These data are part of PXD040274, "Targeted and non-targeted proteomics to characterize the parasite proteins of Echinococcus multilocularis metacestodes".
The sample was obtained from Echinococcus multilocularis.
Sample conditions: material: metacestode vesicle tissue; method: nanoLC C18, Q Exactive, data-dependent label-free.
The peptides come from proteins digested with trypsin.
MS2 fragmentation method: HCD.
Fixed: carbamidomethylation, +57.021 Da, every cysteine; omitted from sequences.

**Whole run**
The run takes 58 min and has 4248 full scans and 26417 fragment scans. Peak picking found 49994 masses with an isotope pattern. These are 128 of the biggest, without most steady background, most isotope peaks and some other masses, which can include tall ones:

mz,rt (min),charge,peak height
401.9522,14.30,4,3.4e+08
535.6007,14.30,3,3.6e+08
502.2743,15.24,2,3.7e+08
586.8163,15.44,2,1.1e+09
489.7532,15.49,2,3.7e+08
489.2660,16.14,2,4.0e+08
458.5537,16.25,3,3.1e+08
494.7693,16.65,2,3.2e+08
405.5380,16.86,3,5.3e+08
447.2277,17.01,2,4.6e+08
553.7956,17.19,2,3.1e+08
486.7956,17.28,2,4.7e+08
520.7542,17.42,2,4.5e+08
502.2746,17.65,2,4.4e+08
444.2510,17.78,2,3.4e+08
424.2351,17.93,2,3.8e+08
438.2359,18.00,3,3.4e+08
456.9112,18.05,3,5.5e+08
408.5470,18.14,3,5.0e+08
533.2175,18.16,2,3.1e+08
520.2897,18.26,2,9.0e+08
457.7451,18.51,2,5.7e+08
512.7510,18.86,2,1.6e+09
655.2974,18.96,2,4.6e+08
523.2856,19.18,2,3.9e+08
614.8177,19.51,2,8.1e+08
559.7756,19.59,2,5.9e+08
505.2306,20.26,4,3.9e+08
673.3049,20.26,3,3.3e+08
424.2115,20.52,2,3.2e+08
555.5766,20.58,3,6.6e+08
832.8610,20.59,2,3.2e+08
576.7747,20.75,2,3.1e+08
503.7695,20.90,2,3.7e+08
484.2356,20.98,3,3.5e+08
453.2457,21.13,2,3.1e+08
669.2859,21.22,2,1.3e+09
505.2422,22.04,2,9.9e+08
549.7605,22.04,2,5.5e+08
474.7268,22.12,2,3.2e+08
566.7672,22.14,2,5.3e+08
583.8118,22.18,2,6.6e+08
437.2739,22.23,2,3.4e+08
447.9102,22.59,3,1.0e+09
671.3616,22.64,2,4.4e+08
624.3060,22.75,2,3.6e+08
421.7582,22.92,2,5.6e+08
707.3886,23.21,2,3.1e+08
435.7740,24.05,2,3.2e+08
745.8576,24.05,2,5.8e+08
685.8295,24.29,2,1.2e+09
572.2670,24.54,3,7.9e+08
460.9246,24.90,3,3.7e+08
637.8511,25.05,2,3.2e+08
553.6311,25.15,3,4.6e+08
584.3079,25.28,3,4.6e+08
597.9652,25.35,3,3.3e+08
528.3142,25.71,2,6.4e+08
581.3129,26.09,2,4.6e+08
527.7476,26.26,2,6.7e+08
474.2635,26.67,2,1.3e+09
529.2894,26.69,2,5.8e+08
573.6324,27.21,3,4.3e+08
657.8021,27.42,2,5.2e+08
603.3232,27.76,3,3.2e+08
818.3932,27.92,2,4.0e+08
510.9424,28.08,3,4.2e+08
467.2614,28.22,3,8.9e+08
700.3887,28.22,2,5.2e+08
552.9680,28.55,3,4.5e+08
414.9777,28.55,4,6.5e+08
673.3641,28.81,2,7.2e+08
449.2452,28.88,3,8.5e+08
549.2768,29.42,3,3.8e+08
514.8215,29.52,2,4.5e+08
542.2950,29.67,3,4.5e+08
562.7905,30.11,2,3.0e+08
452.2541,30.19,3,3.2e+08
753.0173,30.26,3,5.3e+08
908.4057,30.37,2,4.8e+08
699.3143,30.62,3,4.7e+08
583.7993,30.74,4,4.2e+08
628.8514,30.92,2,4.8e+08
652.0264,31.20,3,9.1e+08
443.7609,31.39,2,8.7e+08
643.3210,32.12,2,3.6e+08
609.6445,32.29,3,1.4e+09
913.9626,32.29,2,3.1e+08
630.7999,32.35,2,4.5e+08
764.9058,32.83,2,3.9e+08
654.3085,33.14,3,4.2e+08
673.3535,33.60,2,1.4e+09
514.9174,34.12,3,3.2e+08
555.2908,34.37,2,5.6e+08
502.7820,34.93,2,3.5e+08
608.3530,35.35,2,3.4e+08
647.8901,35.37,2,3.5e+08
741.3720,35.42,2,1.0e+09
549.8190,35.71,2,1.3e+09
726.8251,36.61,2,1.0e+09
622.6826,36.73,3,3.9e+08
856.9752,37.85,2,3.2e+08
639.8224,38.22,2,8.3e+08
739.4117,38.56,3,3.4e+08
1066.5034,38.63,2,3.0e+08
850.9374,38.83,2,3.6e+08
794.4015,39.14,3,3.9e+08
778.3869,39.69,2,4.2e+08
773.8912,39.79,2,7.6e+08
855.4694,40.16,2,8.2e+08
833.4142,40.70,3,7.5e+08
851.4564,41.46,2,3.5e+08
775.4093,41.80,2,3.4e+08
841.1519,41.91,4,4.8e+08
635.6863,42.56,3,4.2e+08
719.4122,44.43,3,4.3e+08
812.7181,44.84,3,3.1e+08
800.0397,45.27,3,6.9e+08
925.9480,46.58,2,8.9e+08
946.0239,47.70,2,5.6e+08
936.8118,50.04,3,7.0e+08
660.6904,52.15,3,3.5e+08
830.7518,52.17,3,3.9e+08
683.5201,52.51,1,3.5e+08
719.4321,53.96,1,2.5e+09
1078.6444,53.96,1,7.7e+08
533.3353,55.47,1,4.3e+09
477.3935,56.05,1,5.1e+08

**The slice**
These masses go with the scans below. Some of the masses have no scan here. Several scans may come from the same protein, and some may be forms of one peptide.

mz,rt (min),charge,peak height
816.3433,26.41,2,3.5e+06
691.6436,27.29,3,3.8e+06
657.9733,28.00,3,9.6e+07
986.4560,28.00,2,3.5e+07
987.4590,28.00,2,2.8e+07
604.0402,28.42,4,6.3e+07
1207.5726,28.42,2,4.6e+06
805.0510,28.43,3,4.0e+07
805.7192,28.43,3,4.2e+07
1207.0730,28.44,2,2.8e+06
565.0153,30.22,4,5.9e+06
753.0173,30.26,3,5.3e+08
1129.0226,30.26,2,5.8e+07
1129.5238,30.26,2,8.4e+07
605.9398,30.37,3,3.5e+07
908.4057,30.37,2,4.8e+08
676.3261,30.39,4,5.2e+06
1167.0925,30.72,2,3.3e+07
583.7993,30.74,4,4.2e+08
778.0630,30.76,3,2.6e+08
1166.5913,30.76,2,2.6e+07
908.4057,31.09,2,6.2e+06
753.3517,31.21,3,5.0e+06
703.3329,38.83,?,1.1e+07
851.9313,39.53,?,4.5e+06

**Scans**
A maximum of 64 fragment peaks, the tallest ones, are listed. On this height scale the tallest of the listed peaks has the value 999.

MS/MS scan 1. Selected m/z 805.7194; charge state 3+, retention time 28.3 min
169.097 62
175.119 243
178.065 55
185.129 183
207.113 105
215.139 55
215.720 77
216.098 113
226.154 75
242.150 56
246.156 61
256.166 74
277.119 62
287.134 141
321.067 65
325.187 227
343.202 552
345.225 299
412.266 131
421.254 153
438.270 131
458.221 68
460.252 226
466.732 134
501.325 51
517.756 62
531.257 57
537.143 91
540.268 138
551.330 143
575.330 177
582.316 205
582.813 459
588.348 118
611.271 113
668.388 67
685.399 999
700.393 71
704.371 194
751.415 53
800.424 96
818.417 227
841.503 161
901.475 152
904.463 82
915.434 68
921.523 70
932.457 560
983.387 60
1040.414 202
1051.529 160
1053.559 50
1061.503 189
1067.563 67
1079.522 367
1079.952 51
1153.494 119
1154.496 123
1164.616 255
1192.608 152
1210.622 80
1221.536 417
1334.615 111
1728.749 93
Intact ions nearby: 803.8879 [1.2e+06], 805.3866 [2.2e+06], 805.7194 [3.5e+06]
Peak identities: 175.119 y1 +R | 246.156 y2 +A | 345.225 y3 +V | 460.252 y4 +D | 588.348 y5 +K | 685.399 y6 +P | 343.202 y6++ | 800.424 y7 +D | 901.475 y8 +T | 1061.503 y9 +C | 531.257 y9++ | 1221.536 y10 +C | 611.271 y10++ | 1334.615 y11 +I | 412.266 b4 | 575.330 b5 +Y | 704.371 b6 +E | 818.417 b7 +N | 932.457 b8 +N | 466.732 b8++ | 1079.522 b9 +F | 540.268 b9++ | 1192.608 b10 +I | 1728.749 b14 | 915.434 b8-NH3 | 458.221 b8-NH3++ | 904.463 a8 | 1051.529 a9 | 1164.616 a10 | 185.129 int(LA) | 226.154 int(PK) | 256.166 int(LAA) | 321.067 int(CC) | 537.143 int(CCTD)
Suggested sequence: RLAAYENNFICCTDPKDVAR picked at isotope +2 (99%)
Protein: phosphoenolpyruvate carboxykinase (GTP) (I3NX80)

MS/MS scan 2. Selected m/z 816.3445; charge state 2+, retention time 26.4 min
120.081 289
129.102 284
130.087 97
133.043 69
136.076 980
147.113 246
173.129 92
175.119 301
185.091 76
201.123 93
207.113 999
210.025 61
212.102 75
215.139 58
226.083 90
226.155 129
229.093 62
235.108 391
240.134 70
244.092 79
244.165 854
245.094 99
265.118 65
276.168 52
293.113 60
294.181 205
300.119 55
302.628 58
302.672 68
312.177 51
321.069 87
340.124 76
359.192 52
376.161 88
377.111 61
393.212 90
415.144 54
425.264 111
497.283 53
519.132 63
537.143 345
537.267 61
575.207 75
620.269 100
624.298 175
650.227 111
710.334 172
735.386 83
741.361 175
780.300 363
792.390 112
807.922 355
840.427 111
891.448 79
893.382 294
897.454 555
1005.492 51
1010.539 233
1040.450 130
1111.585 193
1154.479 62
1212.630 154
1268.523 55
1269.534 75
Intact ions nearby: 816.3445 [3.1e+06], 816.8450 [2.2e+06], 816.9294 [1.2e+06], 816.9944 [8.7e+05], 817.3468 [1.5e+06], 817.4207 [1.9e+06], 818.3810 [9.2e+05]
Peak identities: 147.113 y1 +K | 244.165 y2 +P | 359.192 y3 +D | 620.269 y5 +CT | 780.300 y6 +C | 893.382 y7 +I | 1040.450 y8 +F | 1154.479 y9 +N | 1268.523 y10 +N | 235.108 b2 +AY | 129.102 y1-H2O | 130.087 y1-NH3 | 226.155 y2-H2O | 575.207 b5-NH3 | 207.113 a2 | 226.083 int(EN-H2O) | 229.093 int(NN) | 244.092 int(EN) | 265.118 int(YE-CO) | 293.113 int(YE) | 321.069 int(CC) | 376.161 int(NNF) | 377.111 int(CTD) | 537.143 int(CCTD) | 120.081 F immonium | 133.043 C(cam) immonium | 136.076 Y immonium | 1269.534 y10 M+1
Suggested sequence: AYENNFICCTDPK (99%)
Protein: phosphoenolpyruvate carboxykinase (GTP) (I3NX80)

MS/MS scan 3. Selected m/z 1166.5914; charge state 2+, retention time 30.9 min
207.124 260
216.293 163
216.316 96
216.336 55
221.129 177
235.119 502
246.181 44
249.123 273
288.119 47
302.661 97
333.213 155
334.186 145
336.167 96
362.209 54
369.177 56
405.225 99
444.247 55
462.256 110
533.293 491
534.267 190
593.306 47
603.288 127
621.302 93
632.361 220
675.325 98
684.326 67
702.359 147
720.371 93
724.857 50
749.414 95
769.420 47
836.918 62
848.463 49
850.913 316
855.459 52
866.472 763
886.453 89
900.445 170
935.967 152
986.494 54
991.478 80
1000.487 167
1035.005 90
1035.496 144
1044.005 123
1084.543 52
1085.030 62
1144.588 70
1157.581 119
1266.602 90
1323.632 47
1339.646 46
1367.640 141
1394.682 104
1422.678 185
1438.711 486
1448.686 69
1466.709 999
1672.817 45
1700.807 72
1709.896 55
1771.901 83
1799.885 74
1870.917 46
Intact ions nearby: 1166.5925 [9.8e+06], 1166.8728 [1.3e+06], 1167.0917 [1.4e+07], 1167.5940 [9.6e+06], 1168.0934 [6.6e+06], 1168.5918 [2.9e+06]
Peak identities: 246.181 y2 +VK | 333.213 y3 +S | 462.256 y4 +E | 533.293 y5 +A | 632.361 y6 +V | 769.420 y7 +H | 866.472 y8 +P | 749.414 y13++ | 1709.896 y15 +PD | 855.459 y15++ | 249.123 b2 +TF | 362.209 b3 +I | 1266.602 b10 | 1367.640 b11 +T | 684.326 b11++ | 1466.709 b12 +V | 1700.807 b14 +PH | 850.913 b14++ | 1799.885 b15 +V | 900.445 b15++ | 1870.917 b16 +A | 935.967 b16++ | 1000.487 b17++ +E | 1044.005 b18++ +S | 444.247 y4-H2O | 848.463 y8-H2O | 675.325 b11-H2O++ | 1448.686 b12-H2O | 724.857 b12-H2O++ | 1035.005 b18-H2O++ | 1035.496 b18-NH3++ | 1084.543 b19-H2O++ | 1085.030 b19-NH3++ | 221.129 a2 | 1339.646 a11 | 1438.711 a12 | 1672.817 a14 | 1771.901 a15 | 1157.581 precursor-H2O++ | 207.124 int(PH-CO) | 235.119 int(PH) | 288.119 int(AES) | 334.186 int(VPH) | 405.225 int(PHVA) | 534.267 int(PHVAE) | 621.302 int(PHVAES)
Suggested sequence: TFICTPDRFQTVPHVAESVK (99%)
Protein: phosphoenolpyruvate carboxykinase (GTP) (I3NX80)

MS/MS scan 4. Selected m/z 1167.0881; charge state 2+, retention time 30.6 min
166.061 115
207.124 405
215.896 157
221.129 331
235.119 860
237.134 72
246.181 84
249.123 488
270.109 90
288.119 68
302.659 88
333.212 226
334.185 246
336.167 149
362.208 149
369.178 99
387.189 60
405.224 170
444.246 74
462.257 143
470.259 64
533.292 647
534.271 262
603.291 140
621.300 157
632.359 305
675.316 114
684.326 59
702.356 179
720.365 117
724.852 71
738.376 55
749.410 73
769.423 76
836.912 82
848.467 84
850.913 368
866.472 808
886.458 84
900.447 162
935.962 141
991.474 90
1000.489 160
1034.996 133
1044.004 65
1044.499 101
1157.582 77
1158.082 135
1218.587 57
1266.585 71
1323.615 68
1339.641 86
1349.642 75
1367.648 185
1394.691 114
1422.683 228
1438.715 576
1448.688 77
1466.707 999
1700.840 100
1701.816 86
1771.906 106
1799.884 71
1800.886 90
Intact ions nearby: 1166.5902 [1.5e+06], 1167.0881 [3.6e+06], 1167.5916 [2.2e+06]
Peak identities: 246.181 y2 +VK | 333.212 y3 +S | 462.257 y4 +E | 533.292 y5 +A | 632.359 y6 +V | 769.423 y7 +H | 866.472 y8 +P | 749.410 y13++ | 249.123 b2 +TF | 362.208 b3 +I | 991.474 b8 | 1266.585 b10 +FQ | 1367.648 b11 +T | 684.326 b11++ | 1466.707 b12 +V | 1700.840 b14 +PH | 850.913 b14++ | 1799.884 b15 +V | 900.447 b15++ | 935.962 b16++ +A | 1000.489 b17++ +E | 1044.004 b18++ +S | 444.246 y4-H2O | 848.467 y8-H2O | 1349.642 b11-H2O | 675.316 b11-H2O++ | 1448.688 b12-H2O | 724.852 b12-H2O++ | 1034.996 b18-H2O++ | 221.129 a2 | 1339.641 a11 | 1438.715 a12 | 1157.582 precursor-H2O++ | 1158.082 precursor-NH3++ | 207.124 int(PH-CO) | 235.119 int(PH) | 237.134 int(HV) | 270.109 int(AES-H2O) | 288.119 int(AES) | 334.185 int(VPH) | 387.189 int(VAES) | 405.224 int(PHVA) | 534.271 int(PHVAE) | 621.300 int(PHVAES) | 1044.499 b18++ M+1 | 1800.886 b15 M+1
Suggested sequence: TFICTPDRFQTVPHVAESVK picked at isotope +1 (99%)
Protein: phosphoenolpyruvate carboxykinase (GTP) (I3NX80)

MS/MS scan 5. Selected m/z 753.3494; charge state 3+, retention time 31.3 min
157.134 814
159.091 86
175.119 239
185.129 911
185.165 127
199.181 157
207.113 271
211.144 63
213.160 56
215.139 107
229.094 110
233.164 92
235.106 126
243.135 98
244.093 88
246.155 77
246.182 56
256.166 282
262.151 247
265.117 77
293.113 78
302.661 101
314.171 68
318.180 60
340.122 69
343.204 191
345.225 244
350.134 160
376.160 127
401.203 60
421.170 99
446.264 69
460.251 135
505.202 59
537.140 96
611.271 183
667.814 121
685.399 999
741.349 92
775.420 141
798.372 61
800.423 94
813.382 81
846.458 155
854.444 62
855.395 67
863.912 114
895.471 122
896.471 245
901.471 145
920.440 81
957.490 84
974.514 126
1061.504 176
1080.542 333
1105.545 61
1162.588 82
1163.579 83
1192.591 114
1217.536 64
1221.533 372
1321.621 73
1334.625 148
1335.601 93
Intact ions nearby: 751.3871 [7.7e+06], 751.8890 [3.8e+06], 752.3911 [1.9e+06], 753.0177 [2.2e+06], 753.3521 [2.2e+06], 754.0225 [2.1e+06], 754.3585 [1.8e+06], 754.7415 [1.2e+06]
Peak identities: 175.119 y1 +R | 246.155 y2 +A | 345.225 y3 +V | 460.251 y4 +D | 685.399 y6 +PK | 343.204 y6++ | 800.423 y7 +D | 901.471 y8 +T | 1061.504 y9 +C | 1221.533 y10 +C | 611.271 y10++ | 1334.625 y11 +I | 667.814 y11++ | 741.349 y12++ +F | 798.372 y13++ +N | 855.395 y14++ +N | 185.129 b2 +LA | 256.166 b3 +A | 157.134 a2 | 207.113 int(AY-CO) | 229.094 int(NN) | 235.106 int(AY) | 244.093 int(EN) | 265.117 int(YE-CO) | 293.113 int(YE) | 376.160 int(NNF) | 505.202 int(ENNF) | 537.140 int(CCTD)
Suggested sequence: LAAYENNFICCTDPKDVAR picked at isotope +1 (98%)
Protein: phosphoenolpyruvate carboxykinase (GTP) (I3NX80)

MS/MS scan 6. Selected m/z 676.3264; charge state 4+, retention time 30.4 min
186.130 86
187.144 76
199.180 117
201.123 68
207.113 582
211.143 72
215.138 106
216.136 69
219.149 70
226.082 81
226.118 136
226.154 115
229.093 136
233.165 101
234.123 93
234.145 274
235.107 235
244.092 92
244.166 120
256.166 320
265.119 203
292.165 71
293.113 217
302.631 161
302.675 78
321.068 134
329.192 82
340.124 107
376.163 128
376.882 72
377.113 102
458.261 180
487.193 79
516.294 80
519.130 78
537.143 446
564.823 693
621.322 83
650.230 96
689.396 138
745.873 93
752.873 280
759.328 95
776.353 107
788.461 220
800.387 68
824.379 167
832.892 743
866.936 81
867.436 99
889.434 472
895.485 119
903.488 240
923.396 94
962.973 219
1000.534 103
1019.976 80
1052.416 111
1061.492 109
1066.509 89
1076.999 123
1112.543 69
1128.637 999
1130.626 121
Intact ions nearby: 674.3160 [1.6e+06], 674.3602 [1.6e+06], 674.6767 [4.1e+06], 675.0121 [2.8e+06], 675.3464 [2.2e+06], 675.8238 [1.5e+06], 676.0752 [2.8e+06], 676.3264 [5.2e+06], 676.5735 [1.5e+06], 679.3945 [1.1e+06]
Peak identities: 234.145 y2 +SK | 689.396 y6 | 788.461 y7 +V | 903.488 y8 +D | 516.294 y9++ +K | 1128.637 y10 +P | 564.823 y10++ | 376.882 y10+++ | 752.873 y13++ +CTD | 832.892 y14++ +C | 889.434 y15++ +I | 962.973 y16++ +F | 1019.976 y17++ +N | 1076.999 y18++ +N | 256.166 b3 +LAA | 776.353 b7 | 216.136 y2-H2O | 824.379 y14-NH3++ | 759.328 b7-NH3 | 207.113 int(AY-CO) | 226.082 int(EN-H2O) | 226.154 int(PK) | 229.093 int(NN) | 235.107 int(AY) | 244.092 int(EN) | 265.119 int(YE-CO) | 293.113 int(YE) | 321.068 int(CC) | 376.163 int(NNF) | 377.113 int(CTD) | 537.143 int(CCTD)
Suggested sequence: LAAYENNFICCTDPKDVARVESK picked at isotope +2 (99%)
Protein: phosphoenolpyruvate carboxykinase (GTP) (I3NX80)

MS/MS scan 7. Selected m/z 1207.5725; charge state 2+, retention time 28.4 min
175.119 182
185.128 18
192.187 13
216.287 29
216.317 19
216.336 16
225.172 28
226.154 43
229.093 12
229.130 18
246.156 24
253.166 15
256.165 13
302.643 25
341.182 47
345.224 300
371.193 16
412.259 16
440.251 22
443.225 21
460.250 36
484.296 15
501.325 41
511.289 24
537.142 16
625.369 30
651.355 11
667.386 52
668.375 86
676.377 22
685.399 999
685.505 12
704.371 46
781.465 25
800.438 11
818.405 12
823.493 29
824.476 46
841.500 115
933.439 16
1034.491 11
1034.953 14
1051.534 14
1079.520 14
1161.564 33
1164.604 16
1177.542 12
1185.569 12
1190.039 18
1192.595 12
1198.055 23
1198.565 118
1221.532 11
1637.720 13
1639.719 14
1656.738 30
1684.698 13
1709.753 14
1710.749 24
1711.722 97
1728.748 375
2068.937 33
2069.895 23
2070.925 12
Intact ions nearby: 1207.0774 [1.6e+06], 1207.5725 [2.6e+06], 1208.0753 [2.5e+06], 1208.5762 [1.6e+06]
Peak identities: 175.119 y1 +R | 246.156 y2 +A | 345.224 y3 +V | 460.250 y4 +D | 685.399 y6 +PK | 800.438 y7 +D | 1221.532 y10 +CCT | 1709.753 y14 | 412.259 b4 | 704.371 b6 +YE | 818.405 b7 +N | 1079.520 b9 +NF | 1192.595 b10 +I | 1728.748 b14 | 2068.937 b17 +PKD | 1034.953 b17++ | 229.130 y2-NH3 | 443.225 y4-NH3 | 667.386 y6-H2O | 668.375 y6-NH3 | 253.166 b2-NH3 | 1710.749 b14-H2O | 1711.722 b14-NH3 | 676.377 a6 | 1051.534 a9 | 1198.055 precursor-H2O++ | 1198.565 precursor-NH3++ | 185.128 int(LA) | 226.154 int(PK) | 229.093 int(NN) | 256.165 int(LAA) | 341.182 int(DPK) | 440.251 int(PKDV) | 511.289 int(PKDVA) | 537.142 int(CCTD)
Suggested sequence: RLAAYENNFICCTDPKDVAR picked at isotope +1 (99%)
Protein: phosphoenolpyruvate carboxykinase (GTP) (I3NX80)

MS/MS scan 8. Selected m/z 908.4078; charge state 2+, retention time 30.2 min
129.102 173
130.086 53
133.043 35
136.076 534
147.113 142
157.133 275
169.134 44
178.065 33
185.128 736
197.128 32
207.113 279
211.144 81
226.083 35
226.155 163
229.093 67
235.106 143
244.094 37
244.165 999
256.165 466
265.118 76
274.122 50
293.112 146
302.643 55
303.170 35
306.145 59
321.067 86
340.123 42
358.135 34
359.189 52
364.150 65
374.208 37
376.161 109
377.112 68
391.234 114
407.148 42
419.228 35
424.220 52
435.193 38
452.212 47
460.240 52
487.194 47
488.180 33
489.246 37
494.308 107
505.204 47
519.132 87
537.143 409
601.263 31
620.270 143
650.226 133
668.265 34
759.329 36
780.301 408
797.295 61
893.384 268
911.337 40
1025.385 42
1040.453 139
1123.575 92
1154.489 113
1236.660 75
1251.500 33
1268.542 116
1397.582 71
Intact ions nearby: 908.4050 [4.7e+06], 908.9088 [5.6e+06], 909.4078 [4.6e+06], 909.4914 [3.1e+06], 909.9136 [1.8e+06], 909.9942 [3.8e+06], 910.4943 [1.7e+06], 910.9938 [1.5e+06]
Relative to scan 2, the neutral mass is about 184.13 Da heavier. Recurring here: scan 2's y2, y3, y5, y6, y7, y8, y9 and y10. Shifted by that mass: that scan's b2 to 419.228 (b4 here).
Peak identities: 147.113 y1 +K | 244.165 y2 +P | 359.189 y3 +D | 460.240 y4 +T | 620.270 y5 +C | 780.301 y6 +C | 893.384 y7 +I | 1040.453 y8 +F | 1154.489 y9 +N | 1268.542 y10 +N | 1397.582 y11 +E | 185.128 b2 +LA | 256.165 b3 +A | 419.228 b4 +Y | 129.102 y1-H2O | 130.086 y1-NH3 | 226.155 y2-H2O | 759.329 b7-NH3 | 157.133 a2 | 391.234 a4 | 207.113 int(AY-CO) | 226.083 int(EN-H2O) | 229.093 int(NN) | 235.106 int(AY) | 244.094 int(EN) | 265.118 int(YE-CO) | 274.122 int(IC) | 293.112 int(YE) | 306.145 int(AAY) | 321.067 int(CC) | 340.123 int(ENN-H2O) | 358.135 int(ENN) | 364.150 int(AYE) | 376.161 int(NNF) | 377.112 int(CTD) | 489.246 int(NNFI) | 505.204 int(ENNF) | 537.143 int(CCTD) | 133.043 C(cam) immonium | 136.076 Y immonium
Suggested sequence: LAAYENNFICCTDPK (99%)
Protein: phosphoenolpyruvate carboxykinase (GTP) (I3NX80)

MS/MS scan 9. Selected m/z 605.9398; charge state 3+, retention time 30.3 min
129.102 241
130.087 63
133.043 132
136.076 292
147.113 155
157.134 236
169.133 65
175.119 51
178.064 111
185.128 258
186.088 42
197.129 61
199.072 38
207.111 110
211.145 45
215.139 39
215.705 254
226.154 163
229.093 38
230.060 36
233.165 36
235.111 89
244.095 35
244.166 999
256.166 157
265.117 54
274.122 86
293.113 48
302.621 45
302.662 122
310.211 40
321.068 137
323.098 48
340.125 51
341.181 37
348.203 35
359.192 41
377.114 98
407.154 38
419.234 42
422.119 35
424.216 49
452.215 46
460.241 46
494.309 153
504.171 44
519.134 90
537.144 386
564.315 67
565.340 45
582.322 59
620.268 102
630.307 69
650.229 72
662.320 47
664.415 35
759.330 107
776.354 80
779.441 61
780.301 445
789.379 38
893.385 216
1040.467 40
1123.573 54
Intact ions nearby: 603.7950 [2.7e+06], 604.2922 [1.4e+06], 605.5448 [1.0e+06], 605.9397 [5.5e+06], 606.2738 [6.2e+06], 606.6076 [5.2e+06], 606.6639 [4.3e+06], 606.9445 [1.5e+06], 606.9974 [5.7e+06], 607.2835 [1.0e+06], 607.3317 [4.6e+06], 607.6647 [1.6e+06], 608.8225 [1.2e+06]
The same neutral mass as scan 8, in a different charge state and at about the same time. Recurring here: scan 8's b3, y1, y2, y3, y4, y5, y6 and y7.
Peak identities: 147.113 y1 +K | 244.166 y2 +P | 359.192 y3 +D | 460.241 y4 +T | 620.268 y5 +C | 780.301 y6 +C | 893.385 y7 +I | 185.128 b2 +LA | 256.166 b3 +A | 662.320 b6 +YEN | 776.354 b7 +N | 129.102 y1-H2O | 130.087 y1-NH3 | 226.154 y2-H2O | 341.181 y3-H2O | 759.330 b7-NH3 | 157.134 a2 | 229.093 int(NN) | 244.095 int(EN) | 265.117 int(YE-CO) | 274.122 int(IC) | 293.113 int(YE) | 321.068 int(CC) | 377.114 int(CTD) | 407.154 int(YEN) | 422.119 int(CCT) | 537.144 int(CCTD) | 133.043 C(cam) immonium | 136.076 Y immonium
Suggested sequence: LAAYENNFICCTDPK (99%)
Protein: phosphoenolpyruvate carboxykinase (GTP) (I3NX80)
Further peaks fit a co-eluting peptide: QGSPVLITNEDVAPHLK [z=3] - 186.088 b2 | 494.309 y4 | 582.322 b6 | 664.415 y6 | 779.441 y7 | 1123.573 y10

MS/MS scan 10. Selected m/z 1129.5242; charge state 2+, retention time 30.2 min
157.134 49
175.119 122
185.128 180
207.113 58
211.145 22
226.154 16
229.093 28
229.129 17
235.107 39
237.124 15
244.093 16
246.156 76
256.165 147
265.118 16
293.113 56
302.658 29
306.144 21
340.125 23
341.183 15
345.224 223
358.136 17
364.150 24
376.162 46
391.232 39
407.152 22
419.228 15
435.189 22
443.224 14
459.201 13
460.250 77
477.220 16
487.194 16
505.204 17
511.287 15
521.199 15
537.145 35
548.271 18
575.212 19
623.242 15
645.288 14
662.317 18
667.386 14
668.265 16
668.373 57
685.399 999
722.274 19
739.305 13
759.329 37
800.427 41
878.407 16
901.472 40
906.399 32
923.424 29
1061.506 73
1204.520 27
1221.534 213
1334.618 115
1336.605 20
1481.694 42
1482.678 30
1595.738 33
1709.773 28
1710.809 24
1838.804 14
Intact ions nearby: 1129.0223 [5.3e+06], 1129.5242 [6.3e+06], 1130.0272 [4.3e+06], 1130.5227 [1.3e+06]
Peak identities: 175.119 y1 +R | 246.156 y2 +A | 345.224 y3 +V | 460.250 y4 +D | 685.399 y6 +PK | 800.427 y7 +D | 901.472 y8 +T | 1061.506 y9 +C | 1221.534 y10 +C | 1334.618 y11 +I | 1481.694 y12 +F | 1595.738 y13 +N | 1709.773 y14 +N | 1838.804 y15 +E | 185.128 b2 +LA | 256.165 b3 +A | 419.228 b4 +Y | 548.271 b5 +E | 662.317 b6 +N | 923.424 b8 +NF | 229.129 y2-NH3 | 443.224 y4-NH3 | 667.386 y6-H2O | 668.373 y6-NH3 | 645.288 b6-NH3 | 759.329 b7-NH3 | 906.399 b8-NH3 | 157.134 a2 | 391.232 a4 | 207.113 int(AY-CO) | 226.154 int(PK) | 229.093 int(NN) | 235.107 int(AY) | 244.093 int(EN) | 265.118 int(YE-CO) | 293.113 int(YE) | 306.144 int(AAY) | 340.125 int(ENN-H2O) | 341.183 int(DPK) | 358.136 int(ENN) | 364.150 int(AYE) | 376.162 int(NNF) | 407.152 int(YEN) | 435.189 int(AAYE) | 505.204 int(ENNF) | 511.287 int(PKDVA) | 521.199 int(YENN) | 537.145 int(CCTD)
Suggested sequence: LAAYENNFICCTDPKDVAR picked at isotope +1 (99%)
Protein: phosphoenolpyruvate carboxykinase (GTP) (I3NX80)

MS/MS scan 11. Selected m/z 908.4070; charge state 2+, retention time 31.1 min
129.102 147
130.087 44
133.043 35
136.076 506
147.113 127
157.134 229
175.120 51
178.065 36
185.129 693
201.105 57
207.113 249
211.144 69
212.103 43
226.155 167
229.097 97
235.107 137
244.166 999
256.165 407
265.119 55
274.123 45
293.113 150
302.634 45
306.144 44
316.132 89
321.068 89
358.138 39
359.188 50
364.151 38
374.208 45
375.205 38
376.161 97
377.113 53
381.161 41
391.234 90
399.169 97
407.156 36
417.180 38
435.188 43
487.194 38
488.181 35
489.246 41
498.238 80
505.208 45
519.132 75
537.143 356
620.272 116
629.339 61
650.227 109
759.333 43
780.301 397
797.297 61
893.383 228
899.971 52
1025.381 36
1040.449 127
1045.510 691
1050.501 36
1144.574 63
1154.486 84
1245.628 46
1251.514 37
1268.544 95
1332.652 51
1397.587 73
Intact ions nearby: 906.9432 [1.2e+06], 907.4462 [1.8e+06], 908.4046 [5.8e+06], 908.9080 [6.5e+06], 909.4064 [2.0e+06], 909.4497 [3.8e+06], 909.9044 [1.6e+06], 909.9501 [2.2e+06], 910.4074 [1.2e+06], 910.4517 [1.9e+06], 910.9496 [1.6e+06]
Same precursor as scan 8. The peaks in common include scan 8's y3, y5, y6, y7, y8, y9, y10 and y11.
Peak identities: 147.113 y1 +K | 244.166 y2 +P | 359.188 y3 +D | 620.272 y5 +CT | 780.301 y6 +C | 893.383 y7 +I | 1040.449 y8 +F | 1154.486 y9 +N | 1268.544 y10 +N | 1397.587 y11 +E | 185.129 b2 +LA | 256.165 b3 +A | 129.102 y1-H2O | 130.087 y1-NH3 | 226.155 y2-H2O | 1251.514 y10-NH3 | 759.333 b7-NH3 | 157.134 a2 | 207.113 int(AY-CO) | 235.107 int(AY) | 265.119 int(YE-CO) | 274.123 int(IC) | 293.113 int(YE) | 306.144 int(AAY) | 321.068 int(CC) | 358.138 int(ENN) | 364.151 int(AYE) | 375.205 int(NFI) | 376.161 int(NNF) | 377.113 int(CTD) | 407.156 int(YEN) | 435.188 int(AAYE) | 489.246 int(NNFI) | 537.143 int(CCTD) | 133.043 C(cam) immonium | 136.076 Y immonium
Suggested sequence: LAAYENNFICCTDPK (99%)
Protein: phosphoenolpyruvate carboxykinase (GTP) (I3NX80)

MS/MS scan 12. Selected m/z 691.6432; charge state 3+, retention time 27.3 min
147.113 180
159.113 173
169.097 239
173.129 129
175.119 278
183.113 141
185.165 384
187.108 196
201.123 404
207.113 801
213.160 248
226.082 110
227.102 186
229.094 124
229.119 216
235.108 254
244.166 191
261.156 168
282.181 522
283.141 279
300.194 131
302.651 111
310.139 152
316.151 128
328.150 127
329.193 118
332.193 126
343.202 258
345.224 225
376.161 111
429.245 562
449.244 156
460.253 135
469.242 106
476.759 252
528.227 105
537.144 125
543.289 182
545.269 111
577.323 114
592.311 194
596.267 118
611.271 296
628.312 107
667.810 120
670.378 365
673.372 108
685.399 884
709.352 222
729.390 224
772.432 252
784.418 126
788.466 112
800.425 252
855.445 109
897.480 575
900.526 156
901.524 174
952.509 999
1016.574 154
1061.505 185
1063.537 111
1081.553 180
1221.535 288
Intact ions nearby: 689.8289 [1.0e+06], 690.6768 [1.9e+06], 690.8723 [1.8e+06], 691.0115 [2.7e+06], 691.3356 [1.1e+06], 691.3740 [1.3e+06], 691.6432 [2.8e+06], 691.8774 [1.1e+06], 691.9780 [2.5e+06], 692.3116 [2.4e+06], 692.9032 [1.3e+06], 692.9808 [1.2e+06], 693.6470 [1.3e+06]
Relative to scan 2, this peptide measures about 441.23 Da heavier. Shared peaks include that scan's b2. Shifted by that mass: that scan's y2 to 685.399 (y6 here), y3 to 800.425 (y7 here), y5 to 1061.505 (y9 here), y6 to 1221.535 (y10 here).
Peak identities: 175.119 y1 +R | 345.224 y3 +VA | 460.253 y4 +D | 685.399 y6 +PK | 343.202 y6++ | 800.425 y7 +D | 1061.505 y9 +CT | 1221.535 y10 +C | 611.271 y10++ | 667.810 y11++ +I | 235.108 b2 +AY | 207.113 a2 | 376.161 int(NNF) | 537.144 int(CCTD)
Suggested sequence: AYENNFICCTDPKDVAR (99%)
Protein: phosphoenolpyruvate carboxykinase (GTP) (I3NX80)

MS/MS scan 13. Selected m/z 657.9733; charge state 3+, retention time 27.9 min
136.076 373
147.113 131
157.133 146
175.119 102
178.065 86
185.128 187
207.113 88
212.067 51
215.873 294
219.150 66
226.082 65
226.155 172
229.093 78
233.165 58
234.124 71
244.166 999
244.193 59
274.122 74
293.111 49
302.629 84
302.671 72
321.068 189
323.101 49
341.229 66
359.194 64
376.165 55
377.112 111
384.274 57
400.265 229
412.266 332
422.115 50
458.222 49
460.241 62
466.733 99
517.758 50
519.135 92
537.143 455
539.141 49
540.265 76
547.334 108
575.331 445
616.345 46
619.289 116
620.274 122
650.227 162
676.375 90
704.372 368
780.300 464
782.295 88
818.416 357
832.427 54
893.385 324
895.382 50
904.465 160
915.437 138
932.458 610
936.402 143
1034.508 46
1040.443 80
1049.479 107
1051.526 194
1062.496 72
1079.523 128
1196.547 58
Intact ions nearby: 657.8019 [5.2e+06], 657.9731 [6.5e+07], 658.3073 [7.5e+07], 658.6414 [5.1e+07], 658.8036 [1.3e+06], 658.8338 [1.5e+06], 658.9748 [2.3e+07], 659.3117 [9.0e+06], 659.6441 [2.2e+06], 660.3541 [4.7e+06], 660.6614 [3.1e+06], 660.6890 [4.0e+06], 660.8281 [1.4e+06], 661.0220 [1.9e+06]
Compared with scan 8, this peptide measures about 156.10 Da heavier. Shared peaks include scan 8's y1, y2, y3, y4, y5, y6 and y7. Shifted by that mass: that scan's b2 to 341.229 (b3 here), b3 to 412.266 (b4 here), b4 to 575.331 (b5 here).
Peak identities: 147.113 y1 +K | 244.166 y2 +P | 359.194 y3 +D | 460.241 y4 +T | 620.274 y5 +C | 780.300 y6 +C | 893.385 y7 +I | 341.229 b3 +RLA | 412.266 b4 +A | 575.331 b5 +Y | 704.372 b6 +E | 818.416 b7 +N | 932.458 b8 +N | 466.733 b8++ | 1079.523 b9 +F | 540.265 b9++ | 226.155 y2-H2O | 915.437 b8-NH3 | 458.222 b8-NH3++ | 1062.496 b9-NH3 | 384.274 a4 | 547.334 a5 | 676.375 a6 | 904.465 a8 | 1051.526 a9 | 157.133 int(LA-CO) | 185.128 int(LA) | 229.093 int(NN) | 274.122 int(IC) | 293.111 int(YE) | 321.068 int(CC) | 376.165 int(NNF) | 377.112 int(CTD) | 422.115 int(CCT) | 537.143 int(CCTD) | 136.076 Y immonium
Suggested sequence: RLAAYENNFICCTDPK (99%)
Protein: phosphoenolpyruvate carboxykinase (GTP) (I3NX80)

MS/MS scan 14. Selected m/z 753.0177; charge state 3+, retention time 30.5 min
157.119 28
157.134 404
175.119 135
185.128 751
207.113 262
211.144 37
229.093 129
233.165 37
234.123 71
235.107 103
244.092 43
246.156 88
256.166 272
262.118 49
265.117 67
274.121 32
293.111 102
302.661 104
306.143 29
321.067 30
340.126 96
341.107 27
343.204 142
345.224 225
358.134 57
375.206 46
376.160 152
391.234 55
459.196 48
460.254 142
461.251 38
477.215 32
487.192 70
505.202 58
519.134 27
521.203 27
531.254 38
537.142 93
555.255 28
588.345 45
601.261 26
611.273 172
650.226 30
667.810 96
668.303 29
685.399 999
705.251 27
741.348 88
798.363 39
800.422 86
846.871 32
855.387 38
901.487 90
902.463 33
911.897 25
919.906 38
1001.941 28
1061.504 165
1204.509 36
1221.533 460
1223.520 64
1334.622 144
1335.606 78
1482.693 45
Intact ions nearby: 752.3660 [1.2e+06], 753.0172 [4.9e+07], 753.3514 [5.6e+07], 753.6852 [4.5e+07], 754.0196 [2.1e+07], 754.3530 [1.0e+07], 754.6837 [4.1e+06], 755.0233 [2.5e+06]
Compared with scan 12, the neutral mass is about 184.12 Da heavier. The peaks in common include that scan's y4, y6, y6++, y7, y9, y10, y10++ and y11++.
Peak identities: 175.119 y1 +R | 246.156 y2 +A | 345.224 y3 +V | 460.254 y4 +D | 588.345 y5 +K | 685.399 y6 +P | 343.204 y6++ | 800.422 y7 +D | 901.487 y8 +T | 1061.504 y9 +C | 531.254 y9++ | 1221.533 y10 +C | 611.273 y10++ | 1334.622 y11 +I | 667.810 y11++ | 741.348 y12++ +F | 798.363 y13++ +N | 855.387 y14++ +N | 919.906 y15++ +E | 185.128 b2 +LA | 256.166 b3 +A | 1204.509 y10-NH3 | 846.871 y14-NH3++ | 157.134 a2 | 207.113 int(AY-CO) | 229.093 int(NN) | 234.123 int(NF-CO) | 235.107 int(AY) | 244.092 int(EN) | 262.118 int(NF) | 265.117 int(YE-CO) | 274.121 int(IC) | 293.111 int(YE) | 306.143 int(AAY) | 321.067 int(CC) | 340.126 int(ENN-H2O) | 358.134 int(ENN) | 376.160 int(NNF) | 505.202 int(ENNF) | 537.142 int(CCTD)
Suggested sequence: LAAYENNFICCTDPKDVAR (99%)
Protein: phosphoenolpyruvate carboxykinase (GTP) (I3NX80)

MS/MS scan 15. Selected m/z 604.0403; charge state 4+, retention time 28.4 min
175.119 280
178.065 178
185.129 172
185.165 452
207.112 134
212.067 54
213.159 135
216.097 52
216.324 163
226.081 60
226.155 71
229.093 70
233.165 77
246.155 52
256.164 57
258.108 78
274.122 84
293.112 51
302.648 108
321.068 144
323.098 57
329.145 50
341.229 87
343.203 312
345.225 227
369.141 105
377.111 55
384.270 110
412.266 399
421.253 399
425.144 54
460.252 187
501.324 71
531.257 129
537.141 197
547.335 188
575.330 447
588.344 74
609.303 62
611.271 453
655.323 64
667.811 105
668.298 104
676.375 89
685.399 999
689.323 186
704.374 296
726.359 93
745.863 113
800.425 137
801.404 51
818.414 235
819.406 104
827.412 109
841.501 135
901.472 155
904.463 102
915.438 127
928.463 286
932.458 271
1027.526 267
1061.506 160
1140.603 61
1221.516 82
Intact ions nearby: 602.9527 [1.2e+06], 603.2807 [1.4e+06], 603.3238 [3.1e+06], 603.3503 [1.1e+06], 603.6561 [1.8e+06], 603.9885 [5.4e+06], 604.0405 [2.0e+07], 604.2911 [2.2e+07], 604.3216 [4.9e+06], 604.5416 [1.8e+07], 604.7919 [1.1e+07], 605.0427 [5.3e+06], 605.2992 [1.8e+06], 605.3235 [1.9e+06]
Against scan 14, the neutral mass is about 156.10 Da heavier. Shared peaks include scan 14's y6, y6++, y7, y8, y9, y9++, y10++ and y11++. Moved by the same mass: that scan's b2 to 341.229 (b3 here), b3 to 412.266 (b4 here).
Peak identities: 175.119 y1 +R | 246.155 y2 +A | 345.225 y3 +V | 460.252 y4 +D | 588.344 y5 +K | 685.399 y6 +P | 343.203 y6++ | 800.425 y7 +D | 901.472 y8 +T | 1061.506 y9 +C | 531.257 y9++ | 611.271 y10++ +C | 667.811 y11++ +I | 341.229 b3 +RLA | 412.266 b4 +A | 575.330 b5 +Y | 704.374 b6 +E | 818.414 b7 +N | 932.458 b8 +N | 915.438 b8-NH3 | 384.270 a4 | 547.335 a5 | 676.375 a6 | 904.463 a8 | 185.129 int(LA) | 226.155 int(PK) | 229.093 int(NN) | 256.164 int(LAA) | 274.122 int(IC) | 293.112 int(YE) | 321.068 int(CC) | 377.111 int(CTD) | 537.141 int(CCTD)
Suggested sequence: RLAAYENNFICCTDPKDVAR (99%)
Protein: phosphoenolpyruvate carboxykinase (GTP) (I3NX80)
Further peaks fit a co-eluting peptide: VIEAADAIVTTAQSHQR [z=3] - 213.159 b2 | 655.323 y5 | 726.359 y6 | 827.412 y7 | 928.463 y8 | 1027.526 y9

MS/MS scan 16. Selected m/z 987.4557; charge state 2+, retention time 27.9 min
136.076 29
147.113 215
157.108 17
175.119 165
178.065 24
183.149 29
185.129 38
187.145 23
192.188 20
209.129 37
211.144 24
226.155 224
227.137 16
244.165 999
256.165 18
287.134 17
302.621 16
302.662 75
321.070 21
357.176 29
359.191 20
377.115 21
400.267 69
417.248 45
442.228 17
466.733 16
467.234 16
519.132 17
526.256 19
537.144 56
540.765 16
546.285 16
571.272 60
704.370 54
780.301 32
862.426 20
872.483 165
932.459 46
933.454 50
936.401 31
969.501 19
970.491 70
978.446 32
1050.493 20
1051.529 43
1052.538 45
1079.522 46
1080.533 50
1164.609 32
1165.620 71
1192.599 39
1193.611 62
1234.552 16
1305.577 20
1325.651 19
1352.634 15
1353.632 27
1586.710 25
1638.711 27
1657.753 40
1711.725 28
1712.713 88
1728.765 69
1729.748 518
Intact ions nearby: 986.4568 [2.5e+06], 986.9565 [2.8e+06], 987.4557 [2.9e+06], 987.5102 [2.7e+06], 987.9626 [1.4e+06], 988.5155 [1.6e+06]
Peak identities: 147.113 y1 +K | 244.165 y2 +P | 359.191 y3 +D | 780.301 y6 +CCT | 704.370 b6 | 932.459 b8 +NN | 466.733 b8++ | 1079.522 b9 +F | 1192.599 b10 +I | 1352.634 b11 +C | 1728.765 b14 +CTD | 226.155 y2-H2O | 227.137 y2-NH3 | 442.228 y4-H2O | 1711.725 b14-NH3 | 1051.529 a9 | 1164.609 a10 | 256.165 int(LAA) | 377.115 int(CTD) | 537.144 int(CCTD) | 136.076 Y immonium | 467.234 b8++ M+1 | 1052.538 a9 M+1 | 1080.533 b9 M+1 | 1165.620 a10 M+1 | 1193.611 b10 M+1 | 1353.632 b11 M+1
Suggested sequence: RLAAYENNFICCTDPK picked at isotope +2 (95%)
Protein: phosphoenolpyruvate carboxykinase (GTP) (I3NX80)

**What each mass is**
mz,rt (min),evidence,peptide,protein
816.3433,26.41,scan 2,AYENNFICCTDPK,phosphoenolpyruvate carboxykinase (GTP) (I3NX80)
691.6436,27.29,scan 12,AYENNFICCTDPKDVAR,phosphoenolpyruvate carboxykinase (GTP) (I3NX80)
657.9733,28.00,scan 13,RLAAYENNFICCTDPK,phosphoenolpyruvate carboxykinase (GTP) (I3NX80)
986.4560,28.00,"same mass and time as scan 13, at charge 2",RLAAYENNFICCTDPK,phosphoenolpyruvate carboxykinase (GTP) (I3NX80)
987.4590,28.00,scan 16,RLAAYENNFICCTDPK picked at isotope +2,phosphoenolpyruvate carboxykinase (GTP) (I3NX80)
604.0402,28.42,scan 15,RLAAYENNFICCTDPKDVAR,phosphoenolpyruvate carboxykinase (GTP) (I3NX80)
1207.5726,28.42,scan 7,RLAAYENNFICCTDPKDVAR picked at isotope +1,phosphoenolpyruvate carboxykinase (GTP) (I3NX80)
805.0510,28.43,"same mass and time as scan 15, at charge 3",RLAAYENNFICCTDPKDVAR,phosphoenolpyruvate carboxykinase (GTP) (I3NX80)
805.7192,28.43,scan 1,RLAAYENNFICCTDPKDVAR picked at isotope +2,phosphoenolpyruvate carboxykinase (GTP) (I3NX80)
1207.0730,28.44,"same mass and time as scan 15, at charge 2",RLAAYENNFICCTDPKDVAR,phosphoenolpyruvate carboxykinase (GTP) (I3NX80)
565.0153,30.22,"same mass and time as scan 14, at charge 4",LAAYENNFICCTDPKDVAR,phosphoenolpyruvate carboxykinase (GTP) (I3NX80)
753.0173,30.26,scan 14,LAAYENNFICCTDPKDVAR,phosphoenolpyruvate carboxykinase (GTP) (I3NX80)
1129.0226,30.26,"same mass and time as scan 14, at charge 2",LAAYENNFICCTDPKDVAR,phosphoenolpyruvate carboxykinase (GTP) (I3NX80)
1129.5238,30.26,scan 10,LAAYENNFICCTDPKDVAR picked at isotope +1,phosphoenolpyruvate carboxykinase (GTP) (I3NX80)
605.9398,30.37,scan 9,LAAYENNFICCTDPK,phosphoenolpyruvate carboxykinase (GTP) (I3NX80)
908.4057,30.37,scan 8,LAAYENNFICCTDPK,phosphoenolpyruvate carboxykinase (GTP) (I3NX80)
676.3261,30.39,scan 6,LAAYENNFICCTDPKDVARVESK picked at isotope +2,phosphoenolpyruvate carboxykinase (GTP) (I3NX80)
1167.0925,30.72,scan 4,TFICTPDRFQTVPHVAESVK picked at isotope +1,phosphoenolpyruvate carboxykinase (GTP) (I3NX80)
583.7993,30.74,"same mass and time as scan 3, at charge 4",TFICTPDRFQTVPHVAESVK,phosphoenolpyruvate carboxykinase (GTP) (I3NX80)
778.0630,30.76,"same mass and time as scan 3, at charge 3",TFICTPDRFQTVPHVAESVK,phosphoenolpyruvate carboxykinase (GTP) (I3NX80)
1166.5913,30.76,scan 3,TFICTPDRFQTVPHVAESVK,phosphoenolpyruvate carboxykinase (GTP) (I3NX80)
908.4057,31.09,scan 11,LAAYENNFICCTDPK,phosphoenolpyruvate carboxykinase (GTP) (I3NX80)
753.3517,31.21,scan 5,LAAYENNFICCTDPKDVAR picked at isotope +1,phosphoenolpyruvate carboxykinase (GTP) (I3NX80)
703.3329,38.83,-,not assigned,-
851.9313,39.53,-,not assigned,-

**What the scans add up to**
- Scans 1, 2, 3, 4, 5, 6, 7, 8, 9, 10, 11, 12, 13, 14, 15 and 16: 8 peptides of phosphoenolpyruvate carboxykinase (GTP) (I3NX80). These scans cover residues 87-130 of its 644 residues.